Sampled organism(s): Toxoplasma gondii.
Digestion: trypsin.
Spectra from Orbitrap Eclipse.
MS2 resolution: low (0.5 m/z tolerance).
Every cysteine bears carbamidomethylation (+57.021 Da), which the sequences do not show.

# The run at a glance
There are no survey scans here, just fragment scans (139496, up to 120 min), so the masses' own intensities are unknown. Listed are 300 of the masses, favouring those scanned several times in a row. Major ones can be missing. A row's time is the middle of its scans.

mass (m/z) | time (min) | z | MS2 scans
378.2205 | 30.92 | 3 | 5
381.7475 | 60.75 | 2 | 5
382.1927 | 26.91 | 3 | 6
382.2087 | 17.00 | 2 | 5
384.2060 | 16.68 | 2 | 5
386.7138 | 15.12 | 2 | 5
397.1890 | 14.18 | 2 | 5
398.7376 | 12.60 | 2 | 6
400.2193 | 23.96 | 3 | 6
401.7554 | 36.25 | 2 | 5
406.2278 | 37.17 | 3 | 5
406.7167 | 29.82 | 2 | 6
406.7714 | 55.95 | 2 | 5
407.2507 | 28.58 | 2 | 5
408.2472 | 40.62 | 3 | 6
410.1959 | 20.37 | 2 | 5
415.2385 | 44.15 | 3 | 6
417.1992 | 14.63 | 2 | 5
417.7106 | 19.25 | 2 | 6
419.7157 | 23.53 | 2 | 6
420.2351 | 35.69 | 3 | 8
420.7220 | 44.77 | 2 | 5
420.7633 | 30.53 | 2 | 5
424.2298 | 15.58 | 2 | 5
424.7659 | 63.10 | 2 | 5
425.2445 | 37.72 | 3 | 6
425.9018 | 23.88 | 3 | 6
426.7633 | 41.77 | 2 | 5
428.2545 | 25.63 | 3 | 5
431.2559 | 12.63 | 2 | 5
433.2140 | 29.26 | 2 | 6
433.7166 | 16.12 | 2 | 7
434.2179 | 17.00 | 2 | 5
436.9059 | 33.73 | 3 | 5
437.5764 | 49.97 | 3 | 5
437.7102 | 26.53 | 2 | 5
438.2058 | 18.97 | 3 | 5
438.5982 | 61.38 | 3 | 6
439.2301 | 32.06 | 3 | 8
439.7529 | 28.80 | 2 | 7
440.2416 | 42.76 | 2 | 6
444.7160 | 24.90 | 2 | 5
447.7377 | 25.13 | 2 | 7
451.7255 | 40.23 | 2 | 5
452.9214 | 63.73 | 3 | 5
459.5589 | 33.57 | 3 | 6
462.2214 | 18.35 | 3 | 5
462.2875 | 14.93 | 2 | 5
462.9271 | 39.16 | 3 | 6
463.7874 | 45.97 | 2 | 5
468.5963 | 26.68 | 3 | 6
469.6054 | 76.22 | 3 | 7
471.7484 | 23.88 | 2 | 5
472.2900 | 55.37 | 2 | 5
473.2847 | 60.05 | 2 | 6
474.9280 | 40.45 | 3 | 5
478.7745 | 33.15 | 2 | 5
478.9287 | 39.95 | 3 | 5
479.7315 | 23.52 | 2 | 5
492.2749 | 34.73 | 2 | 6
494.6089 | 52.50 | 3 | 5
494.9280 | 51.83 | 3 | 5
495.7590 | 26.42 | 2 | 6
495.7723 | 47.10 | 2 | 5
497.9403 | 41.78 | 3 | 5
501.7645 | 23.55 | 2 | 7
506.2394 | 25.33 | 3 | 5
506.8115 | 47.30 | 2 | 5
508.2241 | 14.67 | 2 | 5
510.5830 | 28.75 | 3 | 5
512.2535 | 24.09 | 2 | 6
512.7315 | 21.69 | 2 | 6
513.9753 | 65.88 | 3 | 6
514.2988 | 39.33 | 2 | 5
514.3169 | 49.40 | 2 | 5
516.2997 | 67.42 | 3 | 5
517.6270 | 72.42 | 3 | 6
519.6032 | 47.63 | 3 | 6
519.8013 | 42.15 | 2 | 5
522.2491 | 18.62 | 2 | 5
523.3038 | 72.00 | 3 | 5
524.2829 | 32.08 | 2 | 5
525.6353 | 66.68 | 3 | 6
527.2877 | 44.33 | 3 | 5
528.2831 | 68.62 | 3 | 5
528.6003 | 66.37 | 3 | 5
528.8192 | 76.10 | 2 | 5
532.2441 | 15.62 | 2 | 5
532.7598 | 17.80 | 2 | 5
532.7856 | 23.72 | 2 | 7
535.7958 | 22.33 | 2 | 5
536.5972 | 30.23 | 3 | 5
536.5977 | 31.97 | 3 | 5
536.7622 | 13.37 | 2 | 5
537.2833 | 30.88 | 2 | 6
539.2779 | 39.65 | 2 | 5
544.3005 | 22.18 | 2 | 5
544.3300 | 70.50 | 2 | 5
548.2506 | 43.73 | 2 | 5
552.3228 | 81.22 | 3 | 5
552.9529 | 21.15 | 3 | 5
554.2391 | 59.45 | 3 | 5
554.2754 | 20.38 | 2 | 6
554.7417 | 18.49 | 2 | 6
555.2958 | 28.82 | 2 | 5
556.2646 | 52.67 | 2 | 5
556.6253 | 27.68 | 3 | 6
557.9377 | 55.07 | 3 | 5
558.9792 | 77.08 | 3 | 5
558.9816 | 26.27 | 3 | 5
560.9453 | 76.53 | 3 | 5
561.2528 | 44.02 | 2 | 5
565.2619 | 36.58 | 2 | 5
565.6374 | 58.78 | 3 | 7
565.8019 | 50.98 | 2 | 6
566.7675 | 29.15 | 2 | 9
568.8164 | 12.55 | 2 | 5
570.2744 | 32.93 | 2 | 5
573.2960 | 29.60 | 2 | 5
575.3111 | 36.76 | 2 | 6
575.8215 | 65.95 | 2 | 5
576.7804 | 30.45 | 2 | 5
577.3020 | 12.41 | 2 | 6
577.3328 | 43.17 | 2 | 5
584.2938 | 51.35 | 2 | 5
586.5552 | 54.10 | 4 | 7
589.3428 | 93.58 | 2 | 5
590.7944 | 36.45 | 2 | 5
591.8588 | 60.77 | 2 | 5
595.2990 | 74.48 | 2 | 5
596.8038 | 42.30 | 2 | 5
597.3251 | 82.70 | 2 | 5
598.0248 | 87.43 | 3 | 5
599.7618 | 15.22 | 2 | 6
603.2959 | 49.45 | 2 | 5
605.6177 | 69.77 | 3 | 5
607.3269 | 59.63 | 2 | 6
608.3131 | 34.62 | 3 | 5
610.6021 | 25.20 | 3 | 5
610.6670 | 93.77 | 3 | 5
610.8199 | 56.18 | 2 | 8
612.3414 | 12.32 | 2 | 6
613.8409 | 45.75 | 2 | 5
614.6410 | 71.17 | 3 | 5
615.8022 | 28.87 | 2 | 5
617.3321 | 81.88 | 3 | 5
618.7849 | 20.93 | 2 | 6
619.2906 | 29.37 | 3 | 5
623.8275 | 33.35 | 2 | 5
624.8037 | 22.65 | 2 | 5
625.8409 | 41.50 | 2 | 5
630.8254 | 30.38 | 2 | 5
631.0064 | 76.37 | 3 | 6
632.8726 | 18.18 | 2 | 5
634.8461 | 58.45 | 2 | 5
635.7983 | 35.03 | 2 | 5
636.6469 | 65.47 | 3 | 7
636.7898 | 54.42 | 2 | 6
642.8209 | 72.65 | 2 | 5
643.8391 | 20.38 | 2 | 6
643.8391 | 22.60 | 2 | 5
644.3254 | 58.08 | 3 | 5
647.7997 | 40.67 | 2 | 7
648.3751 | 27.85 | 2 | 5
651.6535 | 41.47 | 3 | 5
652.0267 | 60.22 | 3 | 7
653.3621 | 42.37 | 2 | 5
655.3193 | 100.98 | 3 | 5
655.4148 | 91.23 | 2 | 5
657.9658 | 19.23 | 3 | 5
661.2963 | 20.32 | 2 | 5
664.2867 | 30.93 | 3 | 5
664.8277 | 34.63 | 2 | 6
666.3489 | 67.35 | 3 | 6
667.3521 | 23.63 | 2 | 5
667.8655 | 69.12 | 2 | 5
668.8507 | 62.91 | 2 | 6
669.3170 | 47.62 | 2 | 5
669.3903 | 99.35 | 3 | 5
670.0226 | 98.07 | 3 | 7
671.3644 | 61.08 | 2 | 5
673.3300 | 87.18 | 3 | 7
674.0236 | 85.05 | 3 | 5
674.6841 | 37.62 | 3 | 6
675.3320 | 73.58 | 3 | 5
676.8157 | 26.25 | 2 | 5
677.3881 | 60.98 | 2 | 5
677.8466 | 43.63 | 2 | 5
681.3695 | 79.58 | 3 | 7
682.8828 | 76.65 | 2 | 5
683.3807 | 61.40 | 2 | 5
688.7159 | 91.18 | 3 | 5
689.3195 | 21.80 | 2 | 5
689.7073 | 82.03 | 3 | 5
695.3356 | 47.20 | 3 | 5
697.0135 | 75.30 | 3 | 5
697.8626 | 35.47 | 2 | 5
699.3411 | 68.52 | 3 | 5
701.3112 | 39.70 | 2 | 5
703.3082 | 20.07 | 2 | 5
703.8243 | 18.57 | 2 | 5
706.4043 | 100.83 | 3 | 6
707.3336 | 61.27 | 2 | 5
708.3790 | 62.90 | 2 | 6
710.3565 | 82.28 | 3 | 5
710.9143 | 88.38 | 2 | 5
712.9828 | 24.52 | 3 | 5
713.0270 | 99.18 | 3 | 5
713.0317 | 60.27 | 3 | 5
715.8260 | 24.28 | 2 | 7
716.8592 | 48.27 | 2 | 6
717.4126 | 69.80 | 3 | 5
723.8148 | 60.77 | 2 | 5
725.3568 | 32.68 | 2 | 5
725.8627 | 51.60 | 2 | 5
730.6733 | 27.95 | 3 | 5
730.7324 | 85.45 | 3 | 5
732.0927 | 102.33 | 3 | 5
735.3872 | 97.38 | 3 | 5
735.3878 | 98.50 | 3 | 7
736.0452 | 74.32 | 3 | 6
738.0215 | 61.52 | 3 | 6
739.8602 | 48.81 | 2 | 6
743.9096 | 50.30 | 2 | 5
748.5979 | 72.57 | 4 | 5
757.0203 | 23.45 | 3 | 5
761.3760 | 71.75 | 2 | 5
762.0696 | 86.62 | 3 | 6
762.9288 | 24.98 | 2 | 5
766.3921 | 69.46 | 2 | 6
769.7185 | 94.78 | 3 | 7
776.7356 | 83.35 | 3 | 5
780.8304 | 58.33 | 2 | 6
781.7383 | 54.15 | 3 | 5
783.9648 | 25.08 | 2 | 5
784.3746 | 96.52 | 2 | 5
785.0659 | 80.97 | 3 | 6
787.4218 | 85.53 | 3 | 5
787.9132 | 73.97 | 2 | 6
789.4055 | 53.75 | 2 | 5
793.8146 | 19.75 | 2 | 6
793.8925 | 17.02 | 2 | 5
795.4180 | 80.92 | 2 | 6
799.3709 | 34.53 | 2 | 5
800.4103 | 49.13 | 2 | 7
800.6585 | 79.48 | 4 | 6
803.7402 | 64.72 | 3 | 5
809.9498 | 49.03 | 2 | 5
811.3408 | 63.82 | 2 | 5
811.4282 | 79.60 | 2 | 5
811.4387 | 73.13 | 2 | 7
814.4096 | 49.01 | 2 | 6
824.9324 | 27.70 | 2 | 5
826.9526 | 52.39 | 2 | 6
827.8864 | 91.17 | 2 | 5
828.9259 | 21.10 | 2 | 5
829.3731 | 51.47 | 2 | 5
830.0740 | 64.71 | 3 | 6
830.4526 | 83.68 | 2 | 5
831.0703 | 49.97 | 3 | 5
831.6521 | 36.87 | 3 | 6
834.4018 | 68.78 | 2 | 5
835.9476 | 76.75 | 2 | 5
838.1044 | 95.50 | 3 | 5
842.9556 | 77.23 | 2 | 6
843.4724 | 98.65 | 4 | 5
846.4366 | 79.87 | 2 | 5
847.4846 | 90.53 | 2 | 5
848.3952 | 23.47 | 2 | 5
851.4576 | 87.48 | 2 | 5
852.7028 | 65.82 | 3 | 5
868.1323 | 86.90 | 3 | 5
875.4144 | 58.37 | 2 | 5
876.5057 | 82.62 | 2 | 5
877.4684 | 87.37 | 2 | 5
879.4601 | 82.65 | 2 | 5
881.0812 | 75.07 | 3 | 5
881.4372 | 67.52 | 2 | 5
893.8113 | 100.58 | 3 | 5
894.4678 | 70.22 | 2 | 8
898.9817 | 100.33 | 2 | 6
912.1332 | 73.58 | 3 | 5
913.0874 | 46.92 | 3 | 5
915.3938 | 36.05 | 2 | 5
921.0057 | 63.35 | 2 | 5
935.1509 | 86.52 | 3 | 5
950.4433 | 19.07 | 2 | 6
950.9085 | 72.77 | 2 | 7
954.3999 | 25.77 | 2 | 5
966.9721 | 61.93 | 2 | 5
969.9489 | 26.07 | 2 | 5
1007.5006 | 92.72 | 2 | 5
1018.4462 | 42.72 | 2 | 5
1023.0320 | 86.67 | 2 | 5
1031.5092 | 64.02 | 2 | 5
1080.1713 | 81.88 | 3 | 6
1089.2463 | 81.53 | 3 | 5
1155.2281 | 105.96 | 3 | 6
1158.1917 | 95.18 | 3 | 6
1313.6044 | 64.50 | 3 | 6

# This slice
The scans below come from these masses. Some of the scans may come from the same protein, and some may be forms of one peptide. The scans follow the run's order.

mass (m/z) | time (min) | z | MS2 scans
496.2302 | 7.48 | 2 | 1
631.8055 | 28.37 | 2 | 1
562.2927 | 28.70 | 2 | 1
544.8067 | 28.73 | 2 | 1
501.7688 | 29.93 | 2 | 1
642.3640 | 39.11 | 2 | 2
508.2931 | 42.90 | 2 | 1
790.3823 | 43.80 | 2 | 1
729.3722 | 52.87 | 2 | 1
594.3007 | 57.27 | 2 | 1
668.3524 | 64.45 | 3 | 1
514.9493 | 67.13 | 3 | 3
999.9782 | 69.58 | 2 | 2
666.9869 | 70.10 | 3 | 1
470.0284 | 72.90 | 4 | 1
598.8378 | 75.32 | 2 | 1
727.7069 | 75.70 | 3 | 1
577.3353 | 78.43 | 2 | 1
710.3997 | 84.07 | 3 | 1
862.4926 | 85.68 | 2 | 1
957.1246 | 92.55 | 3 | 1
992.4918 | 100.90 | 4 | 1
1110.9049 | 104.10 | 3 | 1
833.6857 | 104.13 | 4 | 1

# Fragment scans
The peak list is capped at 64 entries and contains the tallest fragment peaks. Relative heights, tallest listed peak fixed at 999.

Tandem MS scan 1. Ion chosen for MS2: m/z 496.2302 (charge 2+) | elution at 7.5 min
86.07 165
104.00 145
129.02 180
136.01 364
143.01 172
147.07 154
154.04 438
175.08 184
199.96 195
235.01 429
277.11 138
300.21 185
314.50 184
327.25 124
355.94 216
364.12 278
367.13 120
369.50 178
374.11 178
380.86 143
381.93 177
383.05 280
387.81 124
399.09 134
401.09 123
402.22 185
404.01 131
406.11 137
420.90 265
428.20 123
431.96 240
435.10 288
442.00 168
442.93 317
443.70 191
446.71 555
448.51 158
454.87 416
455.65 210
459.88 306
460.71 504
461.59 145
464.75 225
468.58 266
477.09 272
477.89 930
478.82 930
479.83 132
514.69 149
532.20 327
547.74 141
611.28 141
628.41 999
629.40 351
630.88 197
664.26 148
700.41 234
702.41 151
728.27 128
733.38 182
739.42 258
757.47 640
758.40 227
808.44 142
Leading candidate: SM[+15.9949]EPEQVR 0.95
Peak assignments: y1 175.08, y3 402.22, y5 628.41, y6 757.47, b2 235.01, b3 364.12, y6-H2O 739.42, y5+i 629.40, y6+i 758.40

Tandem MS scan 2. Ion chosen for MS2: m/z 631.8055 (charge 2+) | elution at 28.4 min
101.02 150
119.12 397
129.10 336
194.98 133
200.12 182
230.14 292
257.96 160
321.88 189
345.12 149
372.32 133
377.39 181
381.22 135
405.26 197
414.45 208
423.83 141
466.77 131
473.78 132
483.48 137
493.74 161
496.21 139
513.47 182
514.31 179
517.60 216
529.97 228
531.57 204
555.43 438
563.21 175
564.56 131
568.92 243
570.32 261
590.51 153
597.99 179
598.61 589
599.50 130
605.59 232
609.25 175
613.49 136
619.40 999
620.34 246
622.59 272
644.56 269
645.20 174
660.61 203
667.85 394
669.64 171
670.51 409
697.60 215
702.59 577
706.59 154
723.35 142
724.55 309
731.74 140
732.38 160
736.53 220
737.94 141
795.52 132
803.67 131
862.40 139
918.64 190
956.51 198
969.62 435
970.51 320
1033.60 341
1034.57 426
Leading candidate: TQDGELPTVM[+15.9949]R 0.85; else another sequence or form 0.15
Peak assignments: y5 619.40, y6 732.38, y8 918.64, y9 1033.60, y9(2+) 517.60, b2 230.14, b3 345.12, b6 644.56, b7-H2O 723.35, y5+i 620.34

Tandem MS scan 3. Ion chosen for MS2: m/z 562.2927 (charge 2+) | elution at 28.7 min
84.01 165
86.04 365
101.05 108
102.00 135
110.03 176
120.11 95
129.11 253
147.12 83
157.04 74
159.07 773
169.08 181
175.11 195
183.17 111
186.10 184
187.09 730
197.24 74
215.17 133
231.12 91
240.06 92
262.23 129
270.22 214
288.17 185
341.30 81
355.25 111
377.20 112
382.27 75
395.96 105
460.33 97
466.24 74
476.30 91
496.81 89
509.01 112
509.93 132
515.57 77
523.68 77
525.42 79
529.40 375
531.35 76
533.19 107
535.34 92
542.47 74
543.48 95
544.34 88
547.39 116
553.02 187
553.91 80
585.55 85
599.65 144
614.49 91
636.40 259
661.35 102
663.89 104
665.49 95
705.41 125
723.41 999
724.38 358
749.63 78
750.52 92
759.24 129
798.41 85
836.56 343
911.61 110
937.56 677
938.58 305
Leading candidate: SVTISCVTTR 0.99
Peak assignments: y1 175.11, y3 377.20, y4 476.30, y5 636.40, y6 723.41, y7 836.56, y8 937.56, b2 187.09, b3 288.17, y1-H2O 157.04, y6-H2O 705.41, b2-H2O 169.08, b3-H2O 270.22, a2 159.07, a5 or y8-H2O(2+) 460.33, L/I immonium 86.04, y6+i 724.38, y8+i 938.58

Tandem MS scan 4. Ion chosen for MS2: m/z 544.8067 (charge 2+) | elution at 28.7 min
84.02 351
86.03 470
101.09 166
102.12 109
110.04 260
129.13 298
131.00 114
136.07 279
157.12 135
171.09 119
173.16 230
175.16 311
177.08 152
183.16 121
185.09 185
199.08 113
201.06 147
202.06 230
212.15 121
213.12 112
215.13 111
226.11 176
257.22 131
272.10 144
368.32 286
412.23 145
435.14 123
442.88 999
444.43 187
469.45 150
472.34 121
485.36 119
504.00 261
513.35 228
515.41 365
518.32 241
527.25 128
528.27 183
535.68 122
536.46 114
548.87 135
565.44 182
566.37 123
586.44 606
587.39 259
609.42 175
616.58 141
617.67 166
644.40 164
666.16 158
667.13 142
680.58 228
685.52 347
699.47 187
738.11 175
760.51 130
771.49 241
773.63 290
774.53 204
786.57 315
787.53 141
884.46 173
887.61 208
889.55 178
Leading candidate: SNTTVAAGLVR 0.99
Peak assignments: y1 175.16, y5 515.41, y6 586.44, y7 685.52, y8 786.57, y9 887.61, b2 202.06, y2-NH3 257.22, b2-NH3 185.09, b5-H2O 485.36, y4 or y9(2+) 444.43, L/I immonium 86.03, y6+i 587.39, y8+i 787.53

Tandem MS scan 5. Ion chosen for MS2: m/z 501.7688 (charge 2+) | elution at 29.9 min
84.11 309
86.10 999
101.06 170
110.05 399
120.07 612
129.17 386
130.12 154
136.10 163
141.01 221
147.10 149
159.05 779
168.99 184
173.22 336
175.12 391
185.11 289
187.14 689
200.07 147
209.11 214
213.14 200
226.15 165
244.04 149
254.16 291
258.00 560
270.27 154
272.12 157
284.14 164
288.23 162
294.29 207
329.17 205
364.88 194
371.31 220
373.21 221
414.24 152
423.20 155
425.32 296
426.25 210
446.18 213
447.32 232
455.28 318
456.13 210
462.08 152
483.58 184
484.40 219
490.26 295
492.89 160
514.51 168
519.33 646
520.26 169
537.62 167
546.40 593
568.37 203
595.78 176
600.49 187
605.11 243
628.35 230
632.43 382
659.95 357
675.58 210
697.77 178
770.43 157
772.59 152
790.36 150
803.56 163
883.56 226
Leading candidate: DAALLPQM[+15.9949]K 0.99
Peak assignments: y1 147.10, y2 294.29, y4 519.33, y5 632.43, b2 187.14, b3 258.00, b4 371.31, b5 484.40, y1-H2O 129.17, b2-H2O 168.99, a2 159.05, precursor-H2O(2+) 492.89, L/I immonium 86.10, y4+i 520.26

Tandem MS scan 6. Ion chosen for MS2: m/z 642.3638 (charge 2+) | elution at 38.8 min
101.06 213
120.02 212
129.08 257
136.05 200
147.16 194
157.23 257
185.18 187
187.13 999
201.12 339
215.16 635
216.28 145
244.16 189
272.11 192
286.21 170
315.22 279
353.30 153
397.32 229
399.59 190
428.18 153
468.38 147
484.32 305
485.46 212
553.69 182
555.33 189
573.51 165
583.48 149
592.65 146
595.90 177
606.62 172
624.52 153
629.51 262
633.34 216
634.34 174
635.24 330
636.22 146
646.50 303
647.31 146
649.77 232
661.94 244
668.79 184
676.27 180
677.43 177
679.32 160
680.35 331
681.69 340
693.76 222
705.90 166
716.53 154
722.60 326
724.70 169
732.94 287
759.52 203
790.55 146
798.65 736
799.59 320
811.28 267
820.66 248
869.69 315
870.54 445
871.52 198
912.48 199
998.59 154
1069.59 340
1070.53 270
Leading candidate: TLAEAPATTLPAK 0.99
Peak assignments: y1 147.16, y3 315.22, y4 428.18, y8 798.65, y9 869.69, y10 998.59, y11 1069.59, b2 215.16, b3 286.21, y1-H2O 129.08, y2-NH3 201.12, b4-H2O 397.32, a2 187.13, a6 555.33, precursor-H2O(2+) 633.34, y8+i 799.59, y11+i 1070.53

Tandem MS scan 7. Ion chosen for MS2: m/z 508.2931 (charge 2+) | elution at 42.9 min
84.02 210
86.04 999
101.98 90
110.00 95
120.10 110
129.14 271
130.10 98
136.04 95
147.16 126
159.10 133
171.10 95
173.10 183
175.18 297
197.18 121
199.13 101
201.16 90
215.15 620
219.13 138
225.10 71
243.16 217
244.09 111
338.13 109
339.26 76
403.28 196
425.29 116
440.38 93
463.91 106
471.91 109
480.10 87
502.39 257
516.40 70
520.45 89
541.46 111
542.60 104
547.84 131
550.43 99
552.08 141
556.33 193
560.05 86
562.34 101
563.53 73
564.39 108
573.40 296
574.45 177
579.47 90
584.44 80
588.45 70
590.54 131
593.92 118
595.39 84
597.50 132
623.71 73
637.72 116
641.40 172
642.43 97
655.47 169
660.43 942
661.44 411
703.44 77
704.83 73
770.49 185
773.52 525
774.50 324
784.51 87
Leading candidate: EIISAVVER 0.99
Peak assignments: y1 175.18, y3 403.28, y4 502.39, y5 573.40, y6 660.43, y7 773.52, b2 243.16, y5-NH3 556.33, b2-H2O 225.10, b4-H2O 425.29, b6-H2O 595.39, a2 215.15, L/I immonium 86.04, y6+i 661.44, y7+i 774.50

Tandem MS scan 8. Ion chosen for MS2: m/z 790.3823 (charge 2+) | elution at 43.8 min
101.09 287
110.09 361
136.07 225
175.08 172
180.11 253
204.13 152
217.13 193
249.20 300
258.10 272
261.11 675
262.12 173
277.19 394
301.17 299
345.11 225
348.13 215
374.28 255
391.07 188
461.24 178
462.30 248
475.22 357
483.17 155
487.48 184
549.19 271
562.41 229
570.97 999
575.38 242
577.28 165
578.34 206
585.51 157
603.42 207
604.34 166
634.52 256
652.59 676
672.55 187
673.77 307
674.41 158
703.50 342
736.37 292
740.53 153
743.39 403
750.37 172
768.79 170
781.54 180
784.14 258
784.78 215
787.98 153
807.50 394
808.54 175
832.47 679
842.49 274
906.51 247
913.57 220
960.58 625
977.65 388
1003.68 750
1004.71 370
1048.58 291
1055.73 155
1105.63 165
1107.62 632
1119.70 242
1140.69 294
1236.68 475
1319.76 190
Leading candidate: LM[+15.9949]EAAAAVASAAAGM[+15.9949]GR 0.99
Peak assignments: y1 175.08, y6 578.34, y8 736.37, y9 807.50, y10 906.51, y11 977.65, y12 1048.58, y13 1119.70, y15 1319.76, b2 261.11, b4 461.24, b6 603.42, b7 674.41, b6-H2O 585.51, b10-H2O 913.57, a6 575.38, precursor-H2O(2+) 781.54, y9+i 808.54

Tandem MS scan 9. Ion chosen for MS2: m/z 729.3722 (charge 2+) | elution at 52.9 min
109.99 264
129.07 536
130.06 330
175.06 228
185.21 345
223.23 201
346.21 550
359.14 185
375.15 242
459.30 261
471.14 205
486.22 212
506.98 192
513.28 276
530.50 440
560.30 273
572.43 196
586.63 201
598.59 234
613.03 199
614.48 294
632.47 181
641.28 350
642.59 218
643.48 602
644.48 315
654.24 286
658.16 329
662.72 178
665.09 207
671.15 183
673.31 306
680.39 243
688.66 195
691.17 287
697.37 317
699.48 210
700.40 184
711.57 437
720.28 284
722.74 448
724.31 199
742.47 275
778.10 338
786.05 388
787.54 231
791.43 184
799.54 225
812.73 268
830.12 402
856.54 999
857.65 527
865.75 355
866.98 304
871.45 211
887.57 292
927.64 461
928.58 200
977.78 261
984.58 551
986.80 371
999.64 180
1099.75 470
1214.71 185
Leading candidate: VGSDDGAGGVLALGGGR 0.99
Peak assignments: y1 175.06, y4 346.21, y5 459.30, y6 530.50, y7 643.48, y8 742.47, y9 799.54, y10 856.54, y11 927.64, y12 984.58, y13 1099.75, y14 1214.71, b4 359.14, b12 999.64, b8-H2O 641.28, a2 129.07, b6-H2O or y6-NH3 513.28, precursor-H2O(2+) 720.28, y7+i 644.48, y10+i 857.65

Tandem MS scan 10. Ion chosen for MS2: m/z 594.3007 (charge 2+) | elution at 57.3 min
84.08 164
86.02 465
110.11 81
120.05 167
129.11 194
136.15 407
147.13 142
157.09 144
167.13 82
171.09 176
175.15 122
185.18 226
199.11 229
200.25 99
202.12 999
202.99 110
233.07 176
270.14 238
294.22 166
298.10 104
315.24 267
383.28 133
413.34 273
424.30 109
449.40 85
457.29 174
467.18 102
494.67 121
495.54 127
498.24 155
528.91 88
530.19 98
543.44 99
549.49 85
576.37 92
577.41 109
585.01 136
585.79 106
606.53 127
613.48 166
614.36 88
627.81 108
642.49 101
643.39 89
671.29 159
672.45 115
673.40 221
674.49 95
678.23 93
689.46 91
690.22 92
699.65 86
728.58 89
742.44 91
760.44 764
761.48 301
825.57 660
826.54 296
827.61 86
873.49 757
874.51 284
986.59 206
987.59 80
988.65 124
Leading candidate: SNILSSEYFK 0.99
Peak assignments: y1 147.13, y2 294.22, y3 457.29, y5 673.40, y6 760.44, y7 873.49, y8 986.59, b2 202.12, b3 315.24, y6-H2O 742.44, b2-NH3 185.18, b3-NH3 298.10, L/I immonium 86.02, F immonium 120.05, Y immonium 136.15, y5+i 674.49, y6+i 761.48, y7+i 874.51, y8+i 987.59

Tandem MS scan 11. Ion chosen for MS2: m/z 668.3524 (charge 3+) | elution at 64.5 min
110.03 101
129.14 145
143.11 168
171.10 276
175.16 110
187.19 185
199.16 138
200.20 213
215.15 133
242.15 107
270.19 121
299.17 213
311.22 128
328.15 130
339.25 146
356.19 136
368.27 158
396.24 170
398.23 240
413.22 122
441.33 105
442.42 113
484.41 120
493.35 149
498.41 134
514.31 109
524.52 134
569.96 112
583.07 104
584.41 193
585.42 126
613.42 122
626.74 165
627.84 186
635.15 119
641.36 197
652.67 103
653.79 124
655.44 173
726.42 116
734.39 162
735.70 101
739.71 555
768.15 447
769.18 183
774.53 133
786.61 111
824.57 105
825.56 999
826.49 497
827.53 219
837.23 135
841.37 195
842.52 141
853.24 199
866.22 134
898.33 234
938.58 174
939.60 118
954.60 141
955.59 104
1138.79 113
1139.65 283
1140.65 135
Leading candidate: GLQGLGPGALGQLDAASGAHGR 0.99
Peak assignments: y1 175.16, y6 584.41, y7 655.44, y8 726.42, y9 841.37, y10 954.60, y12 1139.65, y13(2+) 626.74, y16(2+) 739.71, y17(2+) 768.15, y18(2+) 824.57, y19(2+) 853.24, b2 171.10, b3 299.17, b4 356.19, y2-NH3 215.15, b4-NH3 339.25, b9-NH3 734.39, a2 143.11, H immonium 110.03, y10+i 955.59, y12+i 1140.65

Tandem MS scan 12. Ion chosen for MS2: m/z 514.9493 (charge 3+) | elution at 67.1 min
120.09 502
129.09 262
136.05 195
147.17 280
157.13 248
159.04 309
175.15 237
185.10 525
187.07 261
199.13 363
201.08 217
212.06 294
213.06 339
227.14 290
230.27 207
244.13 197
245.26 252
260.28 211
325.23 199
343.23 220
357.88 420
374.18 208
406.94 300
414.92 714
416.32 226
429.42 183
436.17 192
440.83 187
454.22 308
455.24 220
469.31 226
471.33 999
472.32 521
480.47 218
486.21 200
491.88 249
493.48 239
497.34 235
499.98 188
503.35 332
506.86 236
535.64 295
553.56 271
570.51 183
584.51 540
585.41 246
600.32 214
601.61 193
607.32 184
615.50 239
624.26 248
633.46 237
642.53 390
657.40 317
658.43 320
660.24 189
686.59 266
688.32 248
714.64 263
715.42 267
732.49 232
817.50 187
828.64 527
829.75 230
Leading candidate: NM[+15.9949]KLPDPFLPNLK 0.99
Peak assignments: y1 147.17, y2 260.28, y3 374.18, y4 471.33, y5 584.51, y7 828.64, y7(2+) 414.92, b4 503.35, b5 600.32, b6 715.42, b7(2+) 406.94, b8(2+) 480.47, b11(2+) 642.53, b2-H2O 244.13, F immonium 120.09, y7+i 829.75

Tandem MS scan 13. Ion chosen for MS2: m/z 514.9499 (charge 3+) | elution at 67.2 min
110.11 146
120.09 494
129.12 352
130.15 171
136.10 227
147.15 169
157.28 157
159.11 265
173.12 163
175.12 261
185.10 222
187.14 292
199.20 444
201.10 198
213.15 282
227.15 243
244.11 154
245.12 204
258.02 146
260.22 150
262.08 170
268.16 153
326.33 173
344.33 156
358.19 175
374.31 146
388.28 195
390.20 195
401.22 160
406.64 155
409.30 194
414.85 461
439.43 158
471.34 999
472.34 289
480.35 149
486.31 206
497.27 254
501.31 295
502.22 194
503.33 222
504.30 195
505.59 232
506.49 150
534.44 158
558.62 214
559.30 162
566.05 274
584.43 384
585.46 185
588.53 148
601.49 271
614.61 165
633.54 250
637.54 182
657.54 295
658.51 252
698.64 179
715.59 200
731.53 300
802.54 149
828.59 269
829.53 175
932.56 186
Same precursor as scan 12 and at about the same time. Shared peaks include that scan's b8(2+), y1, y2, y3, y4, y5, y7 and y7(2+).
Leading candidate: NM[+15.9949]KLPDPFLPNLK 0.99
Peak assignments: y1 147.15, y2 260.22, y3 374.31, y4 471.34, y5 584.43, y6 731.53, y7 828.59, y7(2+) 414.85, b2 262.08, b3 390.20, b4 503.33, b6(2+) 358.19, b8(2+) 480.35, y1-H2O 129.12, b2-H2O 244.11, b2-NH3 245.12, b4-NH3 486.31, F immonium 120.09, y7+i 829.53

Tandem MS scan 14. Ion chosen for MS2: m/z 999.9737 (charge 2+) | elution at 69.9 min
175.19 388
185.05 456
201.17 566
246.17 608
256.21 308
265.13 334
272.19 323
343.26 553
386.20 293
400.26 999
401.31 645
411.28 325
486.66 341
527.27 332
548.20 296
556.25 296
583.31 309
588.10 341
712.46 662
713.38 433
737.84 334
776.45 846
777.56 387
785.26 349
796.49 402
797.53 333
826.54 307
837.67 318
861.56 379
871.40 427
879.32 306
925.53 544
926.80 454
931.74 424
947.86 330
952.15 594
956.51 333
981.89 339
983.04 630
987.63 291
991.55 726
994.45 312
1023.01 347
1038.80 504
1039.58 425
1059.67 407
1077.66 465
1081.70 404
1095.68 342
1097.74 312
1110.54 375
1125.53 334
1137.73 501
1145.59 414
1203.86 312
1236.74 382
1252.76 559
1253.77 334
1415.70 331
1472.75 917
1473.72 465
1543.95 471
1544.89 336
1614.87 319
Leading candidate: LAAEAAGYDVLEYNASDAR 0.99
Peak assignments: y1 175.19, y2 246.17, y7 796.49, y8 925.53, y9 1038.80, y10 1137.73, y11 1252.76, y12 1415.70, y13 1472.75, y14 1543.95, y15 1614.87, b3 256.21, b6 527.27, b12 1203.86, a7 556.25, y11+i 1253.77, y13+i 1473.72, y14+i 1544.89

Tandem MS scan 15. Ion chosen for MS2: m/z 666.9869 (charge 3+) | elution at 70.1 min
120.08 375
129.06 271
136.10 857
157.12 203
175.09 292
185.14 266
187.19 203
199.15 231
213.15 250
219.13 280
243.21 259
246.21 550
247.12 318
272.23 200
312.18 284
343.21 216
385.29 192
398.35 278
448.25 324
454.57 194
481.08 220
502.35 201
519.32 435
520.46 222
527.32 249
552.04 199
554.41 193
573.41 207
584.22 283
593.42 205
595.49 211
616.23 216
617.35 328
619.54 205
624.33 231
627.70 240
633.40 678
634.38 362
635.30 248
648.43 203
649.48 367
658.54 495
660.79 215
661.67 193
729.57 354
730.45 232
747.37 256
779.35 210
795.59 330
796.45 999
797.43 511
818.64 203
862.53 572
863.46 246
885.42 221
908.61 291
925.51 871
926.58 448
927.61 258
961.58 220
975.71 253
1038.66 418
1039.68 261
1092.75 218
The same neutral mass as scan 14, at another charge and at about the same time. The peaks in common include that scan's b6, y1, y2, y7, y8 and y9.
Leading candidate: LAAEAAGYDVLEYNASDAR 0.99
Peak assignments: y1 175.09, y2 246.21, y4 448.25, y5 519.32, y6 633.40, y7 796.45, y8 925.51, y9 1038.66, b2 185.14, b4 385.29, b6 527.32, b8 747.37, b9 862.53, b10 961.58, y3-H2O 343.21, y5-NH3 502.35, b12-H2O(2+) 593.42, a2 or y1-H2O 157.12, Y immonium 136.10, y6+i 634.38, y7+i 797.43, b9+i 863.46, y8+i 926.58, y9+i 1039.68

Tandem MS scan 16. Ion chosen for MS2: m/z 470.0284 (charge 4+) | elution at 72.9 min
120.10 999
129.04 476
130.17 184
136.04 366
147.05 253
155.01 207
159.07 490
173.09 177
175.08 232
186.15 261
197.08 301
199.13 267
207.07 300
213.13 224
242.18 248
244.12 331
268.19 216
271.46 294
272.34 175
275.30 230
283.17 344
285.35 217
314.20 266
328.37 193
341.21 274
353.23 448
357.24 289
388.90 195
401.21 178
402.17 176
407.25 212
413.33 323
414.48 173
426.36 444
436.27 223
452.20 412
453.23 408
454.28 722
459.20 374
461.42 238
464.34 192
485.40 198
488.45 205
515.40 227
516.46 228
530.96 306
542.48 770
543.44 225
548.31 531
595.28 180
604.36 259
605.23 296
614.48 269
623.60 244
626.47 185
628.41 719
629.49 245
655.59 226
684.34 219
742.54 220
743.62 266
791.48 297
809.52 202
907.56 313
Leading candidate: QLQVYKDFLSIGPLKK 0.99
Peak assignments: y1 147.05, y2 275.30, y4 485.40, y5 542.48, y6 655.59, y6(2+) 328.37, y7 742.54, y11(2+) 623.60, b2 242.18, y1-H2O 129.04, F immonium 120.10, Y immonium 136.04, y5+i 543.44

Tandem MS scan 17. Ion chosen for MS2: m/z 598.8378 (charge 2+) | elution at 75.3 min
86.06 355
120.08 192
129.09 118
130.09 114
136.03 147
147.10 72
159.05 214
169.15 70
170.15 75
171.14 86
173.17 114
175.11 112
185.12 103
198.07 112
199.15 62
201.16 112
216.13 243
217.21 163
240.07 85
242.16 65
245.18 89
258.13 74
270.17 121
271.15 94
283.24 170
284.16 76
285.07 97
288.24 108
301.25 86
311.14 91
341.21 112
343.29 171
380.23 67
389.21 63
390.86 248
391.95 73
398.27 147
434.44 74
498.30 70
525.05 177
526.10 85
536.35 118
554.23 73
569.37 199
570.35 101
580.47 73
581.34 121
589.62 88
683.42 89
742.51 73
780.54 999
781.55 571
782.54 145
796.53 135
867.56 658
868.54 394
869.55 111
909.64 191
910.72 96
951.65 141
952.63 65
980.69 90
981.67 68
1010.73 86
Leading candidate: WTLNLPEPVK 0.99
Peak assignments: y1 147.10, y3 343.29, y5 569.37, y7 796.53, y8 909.64, y9 1010.73, b2 288.24, b8 951.65, y1-H2O 129.09, b2-H2O 270.17, b4-NH3 498.30, L/I immonium 86.06, y8+i 910.72, b8+i 952.63

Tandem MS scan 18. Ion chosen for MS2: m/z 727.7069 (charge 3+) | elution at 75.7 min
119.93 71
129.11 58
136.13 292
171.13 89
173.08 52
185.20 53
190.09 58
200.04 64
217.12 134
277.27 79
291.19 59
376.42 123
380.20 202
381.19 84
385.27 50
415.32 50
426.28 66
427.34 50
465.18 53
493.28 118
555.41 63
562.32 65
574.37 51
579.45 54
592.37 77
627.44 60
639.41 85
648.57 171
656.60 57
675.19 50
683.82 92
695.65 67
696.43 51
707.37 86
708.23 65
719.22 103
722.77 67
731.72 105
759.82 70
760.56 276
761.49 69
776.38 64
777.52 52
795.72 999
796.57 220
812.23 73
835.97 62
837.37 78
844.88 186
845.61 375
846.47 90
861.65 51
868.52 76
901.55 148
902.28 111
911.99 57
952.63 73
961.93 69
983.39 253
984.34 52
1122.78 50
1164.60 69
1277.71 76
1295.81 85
Leading candidate: TDYLVAGALLEDGRDVTTGSK 0.99
Peak assignments: y3 291.19, y7 707.37, y11 1164.60, y12 1277.71, y12(2+) 639.41, y14(2+) 731.72, y18(2+) 901.55, y19(2+) 983.39, b2 217.12, b3 380.20, y1-H2O 129.11, y5 or b4 493.28, y16(2+) or b15(2+) 795.72, b16(2+) or y17(2+) 844.88, Y immonium 136.13

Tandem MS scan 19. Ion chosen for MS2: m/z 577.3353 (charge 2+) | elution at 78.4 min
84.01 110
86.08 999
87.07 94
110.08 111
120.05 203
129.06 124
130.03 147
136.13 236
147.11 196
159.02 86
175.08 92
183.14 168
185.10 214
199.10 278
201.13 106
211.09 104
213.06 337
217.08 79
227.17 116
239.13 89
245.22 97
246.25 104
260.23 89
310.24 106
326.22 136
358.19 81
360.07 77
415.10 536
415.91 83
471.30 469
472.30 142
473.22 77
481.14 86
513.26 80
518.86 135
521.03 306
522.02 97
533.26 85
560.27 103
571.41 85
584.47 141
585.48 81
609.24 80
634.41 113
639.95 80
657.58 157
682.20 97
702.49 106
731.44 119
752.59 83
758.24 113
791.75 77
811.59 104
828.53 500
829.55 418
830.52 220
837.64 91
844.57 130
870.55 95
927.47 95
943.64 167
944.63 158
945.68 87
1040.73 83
Compared with scan 12, the neutral mass is about 389.17 Da lighter. Shared peaks include scan 12's y1, y2, y4, y5, y7 and y7(2+). Moved by the same mass: that scan's b5 to 211.09 (b2 here), b6 to 326.22 (b3 here).
Leading candidate: LPDPFLPNLK 0.99
Peak assignments: y1 147.11, y2 260.23, y4 471.30, y5 584.47, y6 731.44, y7 828.53, y7(2+) 415.10, y8 943.64, y9 1040.73, y9(2+) 521.03, b2 211.09, b3 326.22, y1-H2O 129.06, a2 183.14, F immonium 120.05

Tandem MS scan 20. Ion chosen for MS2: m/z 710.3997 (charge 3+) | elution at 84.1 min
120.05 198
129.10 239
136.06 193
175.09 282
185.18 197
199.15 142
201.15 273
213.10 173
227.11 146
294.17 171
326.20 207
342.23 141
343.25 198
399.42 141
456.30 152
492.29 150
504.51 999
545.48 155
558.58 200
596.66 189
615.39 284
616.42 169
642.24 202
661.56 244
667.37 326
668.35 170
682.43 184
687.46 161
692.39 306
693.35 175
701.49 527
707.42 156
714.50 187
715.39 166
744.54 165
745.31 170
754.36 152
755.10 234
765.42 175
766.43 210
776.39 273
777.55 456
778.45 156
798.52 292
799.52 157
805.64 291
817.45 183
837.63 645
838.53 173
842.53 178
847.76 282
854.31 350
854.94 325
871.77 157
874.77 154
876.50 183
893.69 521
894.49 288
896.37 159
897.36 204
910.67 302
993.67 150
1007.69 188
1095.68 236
Leading candidate: IAASLPPM[+15.9949]PDLPPVVGVAAAAR 0.99
Peak assignments: y1 175.09, y7 615.39, y8 714.50, y10 910.67, y11 1007.69, y11(2+) 504.51, y14(2+) 667.37, y17(2+) 837.63, b2 185.18, b4 343.25, b5 456.30, b18(2+) 871.77, b9-H2O 876.50, b16-H2O(2+) 777.55, y18(2+) or y10-NH3 893.69

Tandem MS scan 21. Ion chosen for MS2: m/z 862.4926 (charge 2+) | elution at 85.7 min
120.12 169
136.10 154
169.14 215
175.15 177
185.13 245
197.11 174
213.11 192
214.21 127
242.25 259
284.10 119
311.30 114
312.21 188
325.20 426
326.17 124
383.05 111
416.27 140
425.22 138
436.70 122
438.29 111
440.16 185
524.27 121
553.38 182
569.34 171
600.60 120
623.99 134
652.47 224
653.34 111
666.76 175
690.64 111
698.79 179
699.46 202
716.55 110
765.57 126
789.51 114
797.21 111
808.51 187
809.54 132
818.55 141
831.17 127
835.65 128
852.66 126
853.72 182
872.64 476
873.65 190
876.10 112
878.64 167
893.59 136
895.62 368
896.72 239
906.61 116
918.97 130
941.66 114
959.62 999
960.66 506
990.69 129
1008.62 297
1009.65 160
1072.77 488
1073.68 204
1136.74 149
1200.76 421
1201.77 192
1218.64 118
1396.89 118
Leading candidate: LVDPVQISPVM[+15.9949]ILQR 0.99
Peak assignments: y1 175.15, y3 416.27, y7 872.64, y8 959.62, y9 1072.77, y10 1200.76, y12 1396.89, b2 213.11, b4 425.22, b5 524.27, b6 652.47, b7 765.57, b8 852.66, precursor-H2O(2+) 853.72, b6+i 653.34, y7+i 873.65, y8+i 960.66, y9+i 1073.68, y10+i 1201.77

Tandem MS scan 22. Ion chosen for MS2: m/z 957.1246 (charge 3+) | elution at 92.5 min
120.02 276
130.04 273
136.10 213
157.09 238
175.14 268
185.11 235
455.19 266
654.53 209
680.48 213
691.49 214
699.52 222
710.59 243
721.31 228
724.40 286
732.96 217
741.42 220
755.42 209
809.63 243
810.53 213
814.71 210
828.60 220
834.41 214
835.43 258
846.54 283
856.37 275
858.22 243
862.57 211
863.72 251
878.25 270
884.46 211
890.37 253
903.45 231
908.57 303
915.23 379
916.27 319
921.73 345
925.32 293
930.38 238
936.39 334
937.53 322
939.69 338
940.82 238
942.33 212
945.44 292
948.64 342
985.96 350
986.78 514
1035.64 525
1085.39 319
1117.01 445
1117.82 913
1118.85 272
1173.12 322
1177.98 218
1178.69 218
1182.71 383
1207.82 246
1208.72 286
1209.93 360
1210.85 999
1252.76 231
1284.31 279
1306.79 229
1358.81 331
Leading candidate: TTTM[+15.9949]GEYVESLIM[+15.9949]EDKYFNTVLPR 0.99
Peak assignments: y1 175.14, y6 699.52, y7 846.54, y10 1252.76, y11(2+) 691.49, y14(2+) 878.25, y15(2+) 921.73, y16(2+) 985.96, y17(2+) 1035.64, y18(2+) 1117.01, y20(2+) 1209.93, y21(3+) 856.37, b14(2+) 809.63, y1-H2O 157.09, b2-H2O 185.11, F immonium 120.02, Y immonium 136.10

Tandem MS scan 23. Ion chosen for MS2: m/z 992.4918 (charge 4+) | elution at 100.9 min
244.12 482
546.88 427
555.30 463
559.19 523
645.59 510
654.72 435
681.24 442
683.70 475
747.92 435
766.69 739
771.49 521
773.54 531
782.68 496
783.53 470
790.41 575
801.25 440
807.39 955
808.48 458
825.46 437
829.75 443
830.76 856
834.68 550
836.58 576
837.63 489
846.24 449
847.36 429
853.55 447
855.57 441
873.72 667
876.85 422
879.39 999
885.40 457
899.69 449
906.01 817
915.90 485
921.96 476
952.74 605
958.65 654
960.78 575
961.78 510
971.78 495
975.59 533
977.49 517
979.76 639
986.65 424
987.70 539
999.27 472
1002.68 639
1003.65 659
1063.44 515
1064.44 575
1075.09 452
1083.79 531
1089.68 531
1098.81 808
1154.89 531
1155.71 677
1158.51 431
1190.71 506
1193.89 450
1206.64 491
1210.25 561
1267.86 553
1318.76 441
Leading candidate: NGPPGGGAAGAPVSQAQQLLAVAGKPAQDFEAEVNSCFQK 0.90
Peak assignments: y20(2+) 1098.81, b11 807.39, b21(2+) 921.96, b22(2+) 971.78, b11+i 808.48

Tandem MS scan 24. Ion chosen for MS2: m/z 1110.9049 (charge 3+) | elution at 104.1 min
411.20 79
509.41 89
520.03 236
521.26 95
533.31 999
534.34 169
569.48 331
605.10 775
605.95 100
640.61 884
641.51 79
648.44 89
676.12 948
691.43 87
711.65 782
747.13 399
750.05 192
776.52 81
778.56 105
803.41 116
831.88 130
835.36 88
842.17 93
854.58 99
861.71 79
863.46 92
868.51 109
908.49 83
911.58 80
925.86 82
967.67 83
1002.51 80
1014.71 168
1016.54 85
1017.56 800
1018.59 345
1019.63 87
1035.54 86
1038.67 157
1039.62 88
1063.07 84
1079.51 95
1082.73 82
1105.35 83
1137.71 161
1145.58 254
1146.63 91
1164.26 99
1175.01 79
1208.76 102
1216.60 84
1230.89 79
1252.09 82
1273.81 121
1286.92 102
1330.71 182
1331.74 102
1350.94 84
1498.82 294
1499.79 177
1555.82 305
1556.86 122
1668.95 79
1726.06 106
Leading candidate: LPGGASGLSLNAVAAAAALGLGPAGGAGAPGSGADPSSSR 0.90
Peak assignments: y5 533.31, y6 648.44, y8 776.52, y9 863.46, y11 1017.56, y11(2+) 509.41, y13 1145.58, y14 1216.60, y15 1273.81, y16 1330.71, y18 1498.82, y18(2+) 750.05, y19 1555.82, y19(2+) 778.56, y20 1668.95, y20(2+) 835.36, y21 1726.06, b11 967.67, b12 1038.67, b12(2+) 520.03, b13 1137.71, b13(2+) 569.48, b14 1208.76, b14(2+) 605.10, b15(2+) 640.61, b16 1350.94, b16(2+) 676.12, b17(2+) 711.65, b18(2+) 747.13, y21-H2O(2+) 854.58, y30-H2O(2+) 1230.89, precursor-H2O(3+) 1105.35, y5+i 534.34, y11+i 1018.59, b12+i 1039.62, y13+i 1146.63, y16+i 1331.74, y18+i 1499.79, y19+i 1556.86

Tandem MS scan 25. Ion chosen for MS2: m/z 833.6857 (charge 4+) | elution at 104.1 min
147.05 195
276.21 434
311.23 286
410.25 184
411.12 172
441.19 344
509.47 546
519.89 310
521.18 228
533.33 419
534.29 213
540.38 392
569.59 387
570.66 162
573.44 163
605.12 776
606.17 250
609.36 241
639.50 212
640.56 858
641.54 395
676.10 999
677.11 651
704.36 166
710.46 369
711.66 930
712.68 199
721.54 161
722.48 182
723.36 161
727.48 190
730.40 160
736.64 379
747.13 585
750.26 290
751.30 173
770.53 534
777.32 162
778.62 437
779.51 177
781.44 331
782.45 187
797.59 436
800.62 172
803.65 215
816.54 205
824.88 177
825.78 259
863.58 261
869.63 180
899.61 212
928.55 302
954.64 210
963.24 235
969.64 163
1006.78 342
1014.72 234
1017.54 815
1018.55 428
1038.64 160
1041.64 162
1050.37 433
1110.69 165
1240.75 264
Leading candidate: LPGGASGLSLNAVAAAAALGLGPAGGAGAPGSGADPSSSR selected as M+1 0.60; else another sequence or form 0.40
Peak assignments: y5 533.33, y11 1017.54, y11(2+) 509.47, y13(2+) 573.44, y19(2+) 778.62, b7 540.38, b12 1038.64, b19(2+) 803.65, b9-H2O 722.48, y9 or y21(2+) 863.58, y11+i 1018.55

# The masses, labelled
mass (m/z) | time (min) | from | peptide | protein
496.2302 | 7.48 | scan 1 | SM[+15.9949]EPEQVR | Replication factor C subunit 1 (S8GEA3)
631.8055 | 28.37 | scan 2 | TQDGELPTVM[+15.9949]R | PRP38 family protein (A0A125YPV9)
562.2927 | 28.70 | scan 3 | SVTISCVTTR | CCR4-Not complex component, Not1 protein (S8F3L0)
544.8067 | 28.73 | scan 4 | SNTTVAAGLVR | CCR4-Not complex component, Not1 protein (S8F3L0)
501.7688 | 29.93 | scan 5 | DAALLPQM[+15.9949]K | CCR4-Not complex component, Not1 protein (S8F3L0)
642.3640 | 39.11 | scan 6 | TLAEAPATTLPAK | CCR4-Not complex component, Not1 protein (S8F3L0)
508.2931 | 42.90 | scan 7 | EIISAVVER | CCR4-Not complex component, Not1 protein (S8F3L0)
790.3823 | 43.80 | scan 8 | LM[+15.9949]EAAAAVASAAAGM[+15.9949]GR | CCR4-Not complex component, Not1 protein (S8F3L0)
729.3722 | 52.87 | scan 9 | VGSDDGAGGVLALGGGR | CCR4-Not complex component, Not1 protein (S8F3L0)
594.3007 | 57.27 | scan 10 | SNILSSEYFK | PRP38 family protein (A0A125YPV9)
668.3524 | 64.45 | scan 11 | GLQGLGPGALGQLDAASGAHGR | CCR4-Not complex component, Not1 protein (S8F3L0)
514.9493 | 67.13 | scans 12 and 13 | NM[+15.9949]KLPDPFLPNLK | CCR4-Not complex component, Not1 protein (S8F3L0)
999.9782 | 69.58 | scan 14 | LAAEAAGYDVLEYNASDAR | Replication factor C subunit 1 (S8GEA3)
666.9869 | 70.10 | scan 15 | LAAEAAGYDVLEYNASDAR | Replication factor C subunit 1 (S8GEA3)
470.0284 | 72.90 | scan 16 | QLQVYKDFLSIGPLKK | CCR4-Not complex component, Not1 protein (S8F3L0)
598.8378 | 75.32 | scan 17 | WTLNLPEPVK | CCR4-Not complex component, Not1 protein (S8F3L0)
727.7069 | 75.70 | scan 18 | TDYLVAGALLEDGRDVTTGSK | Replication factor C subunit 1 (S8GEA3)
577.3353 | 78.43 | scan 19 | LPDPFLPNLK | CCR4-Not complex component, Not1 protein (S8F3L0)
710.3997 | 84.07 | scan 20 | IAASLPPM[+15.9949]PDLPPVVGVAAAAR | CCR4-Not complex component, Not1 protein (S8F3L0)
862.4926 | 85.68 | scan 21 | LVDPVQISPVM[+15.9949]ILQR | CCR4-Not complex component, Not1 protein (S8F3L0)
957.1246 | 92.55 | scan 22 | TTTM[+15.9949]GEYVESLIM[+15.9949]EDKYFNTVLPR | PRP38 family protein (A0A125YPV9)
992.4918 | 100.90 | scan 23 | NGPPGGGAAGAPVSQAQQLLAVAGKPAQDFEAEVNSCFQK | CCR4-Not complex component, Not1 protein (S8F3L0)
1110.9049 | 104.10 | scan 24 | LPGGASGLSLNAVAAAAALGLGPAGGAGAPGSGADPSSSR | CCR4-Not complex component, Not1 protein (S8F3L0)
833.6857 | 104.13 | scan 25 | LPGGASGLSLNAVAAAAALGLGPAGGAGAPGSGADPSSSR selected as M+1 (uncertain) | CCR4-Not complex component, Not1 protein (S8F3L0), if the peptide is right

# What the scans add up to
- Scans 1, 14, 15 and 18: 3 peptides of Replication factor C subunit 1 (TGME49_235170, S8GEA3). These scans cover residues 283-290, 505-525 and 689-707 of its 1260 residues.
- Scans 2, 10 and 22: 3 peptides of PRP38 family protein (TGME49_285230, A0A125YPV9). These scans cover residues 157-166, 271-294 and 598-608 of its 614 residues.
- Scans 3, 4, 5, 6, 7, 8, 9, 11, 12, 13, 16, 17, 19, 20, 21, 23 and 24: 16 peptides of CCR4-Not complex component, Not1 protein (TGME49_291140, S8F3L0). These scans cover residues 135-174, 332-353, 812-851, 859-897, 974-990, 1121-1139, 1268-1277, 1286-1301, 1676-1686, 1739-1751, 2094-2108, 2307-2319 and 2357-2365 of its 2562 residues. Scan 25 may belong here too.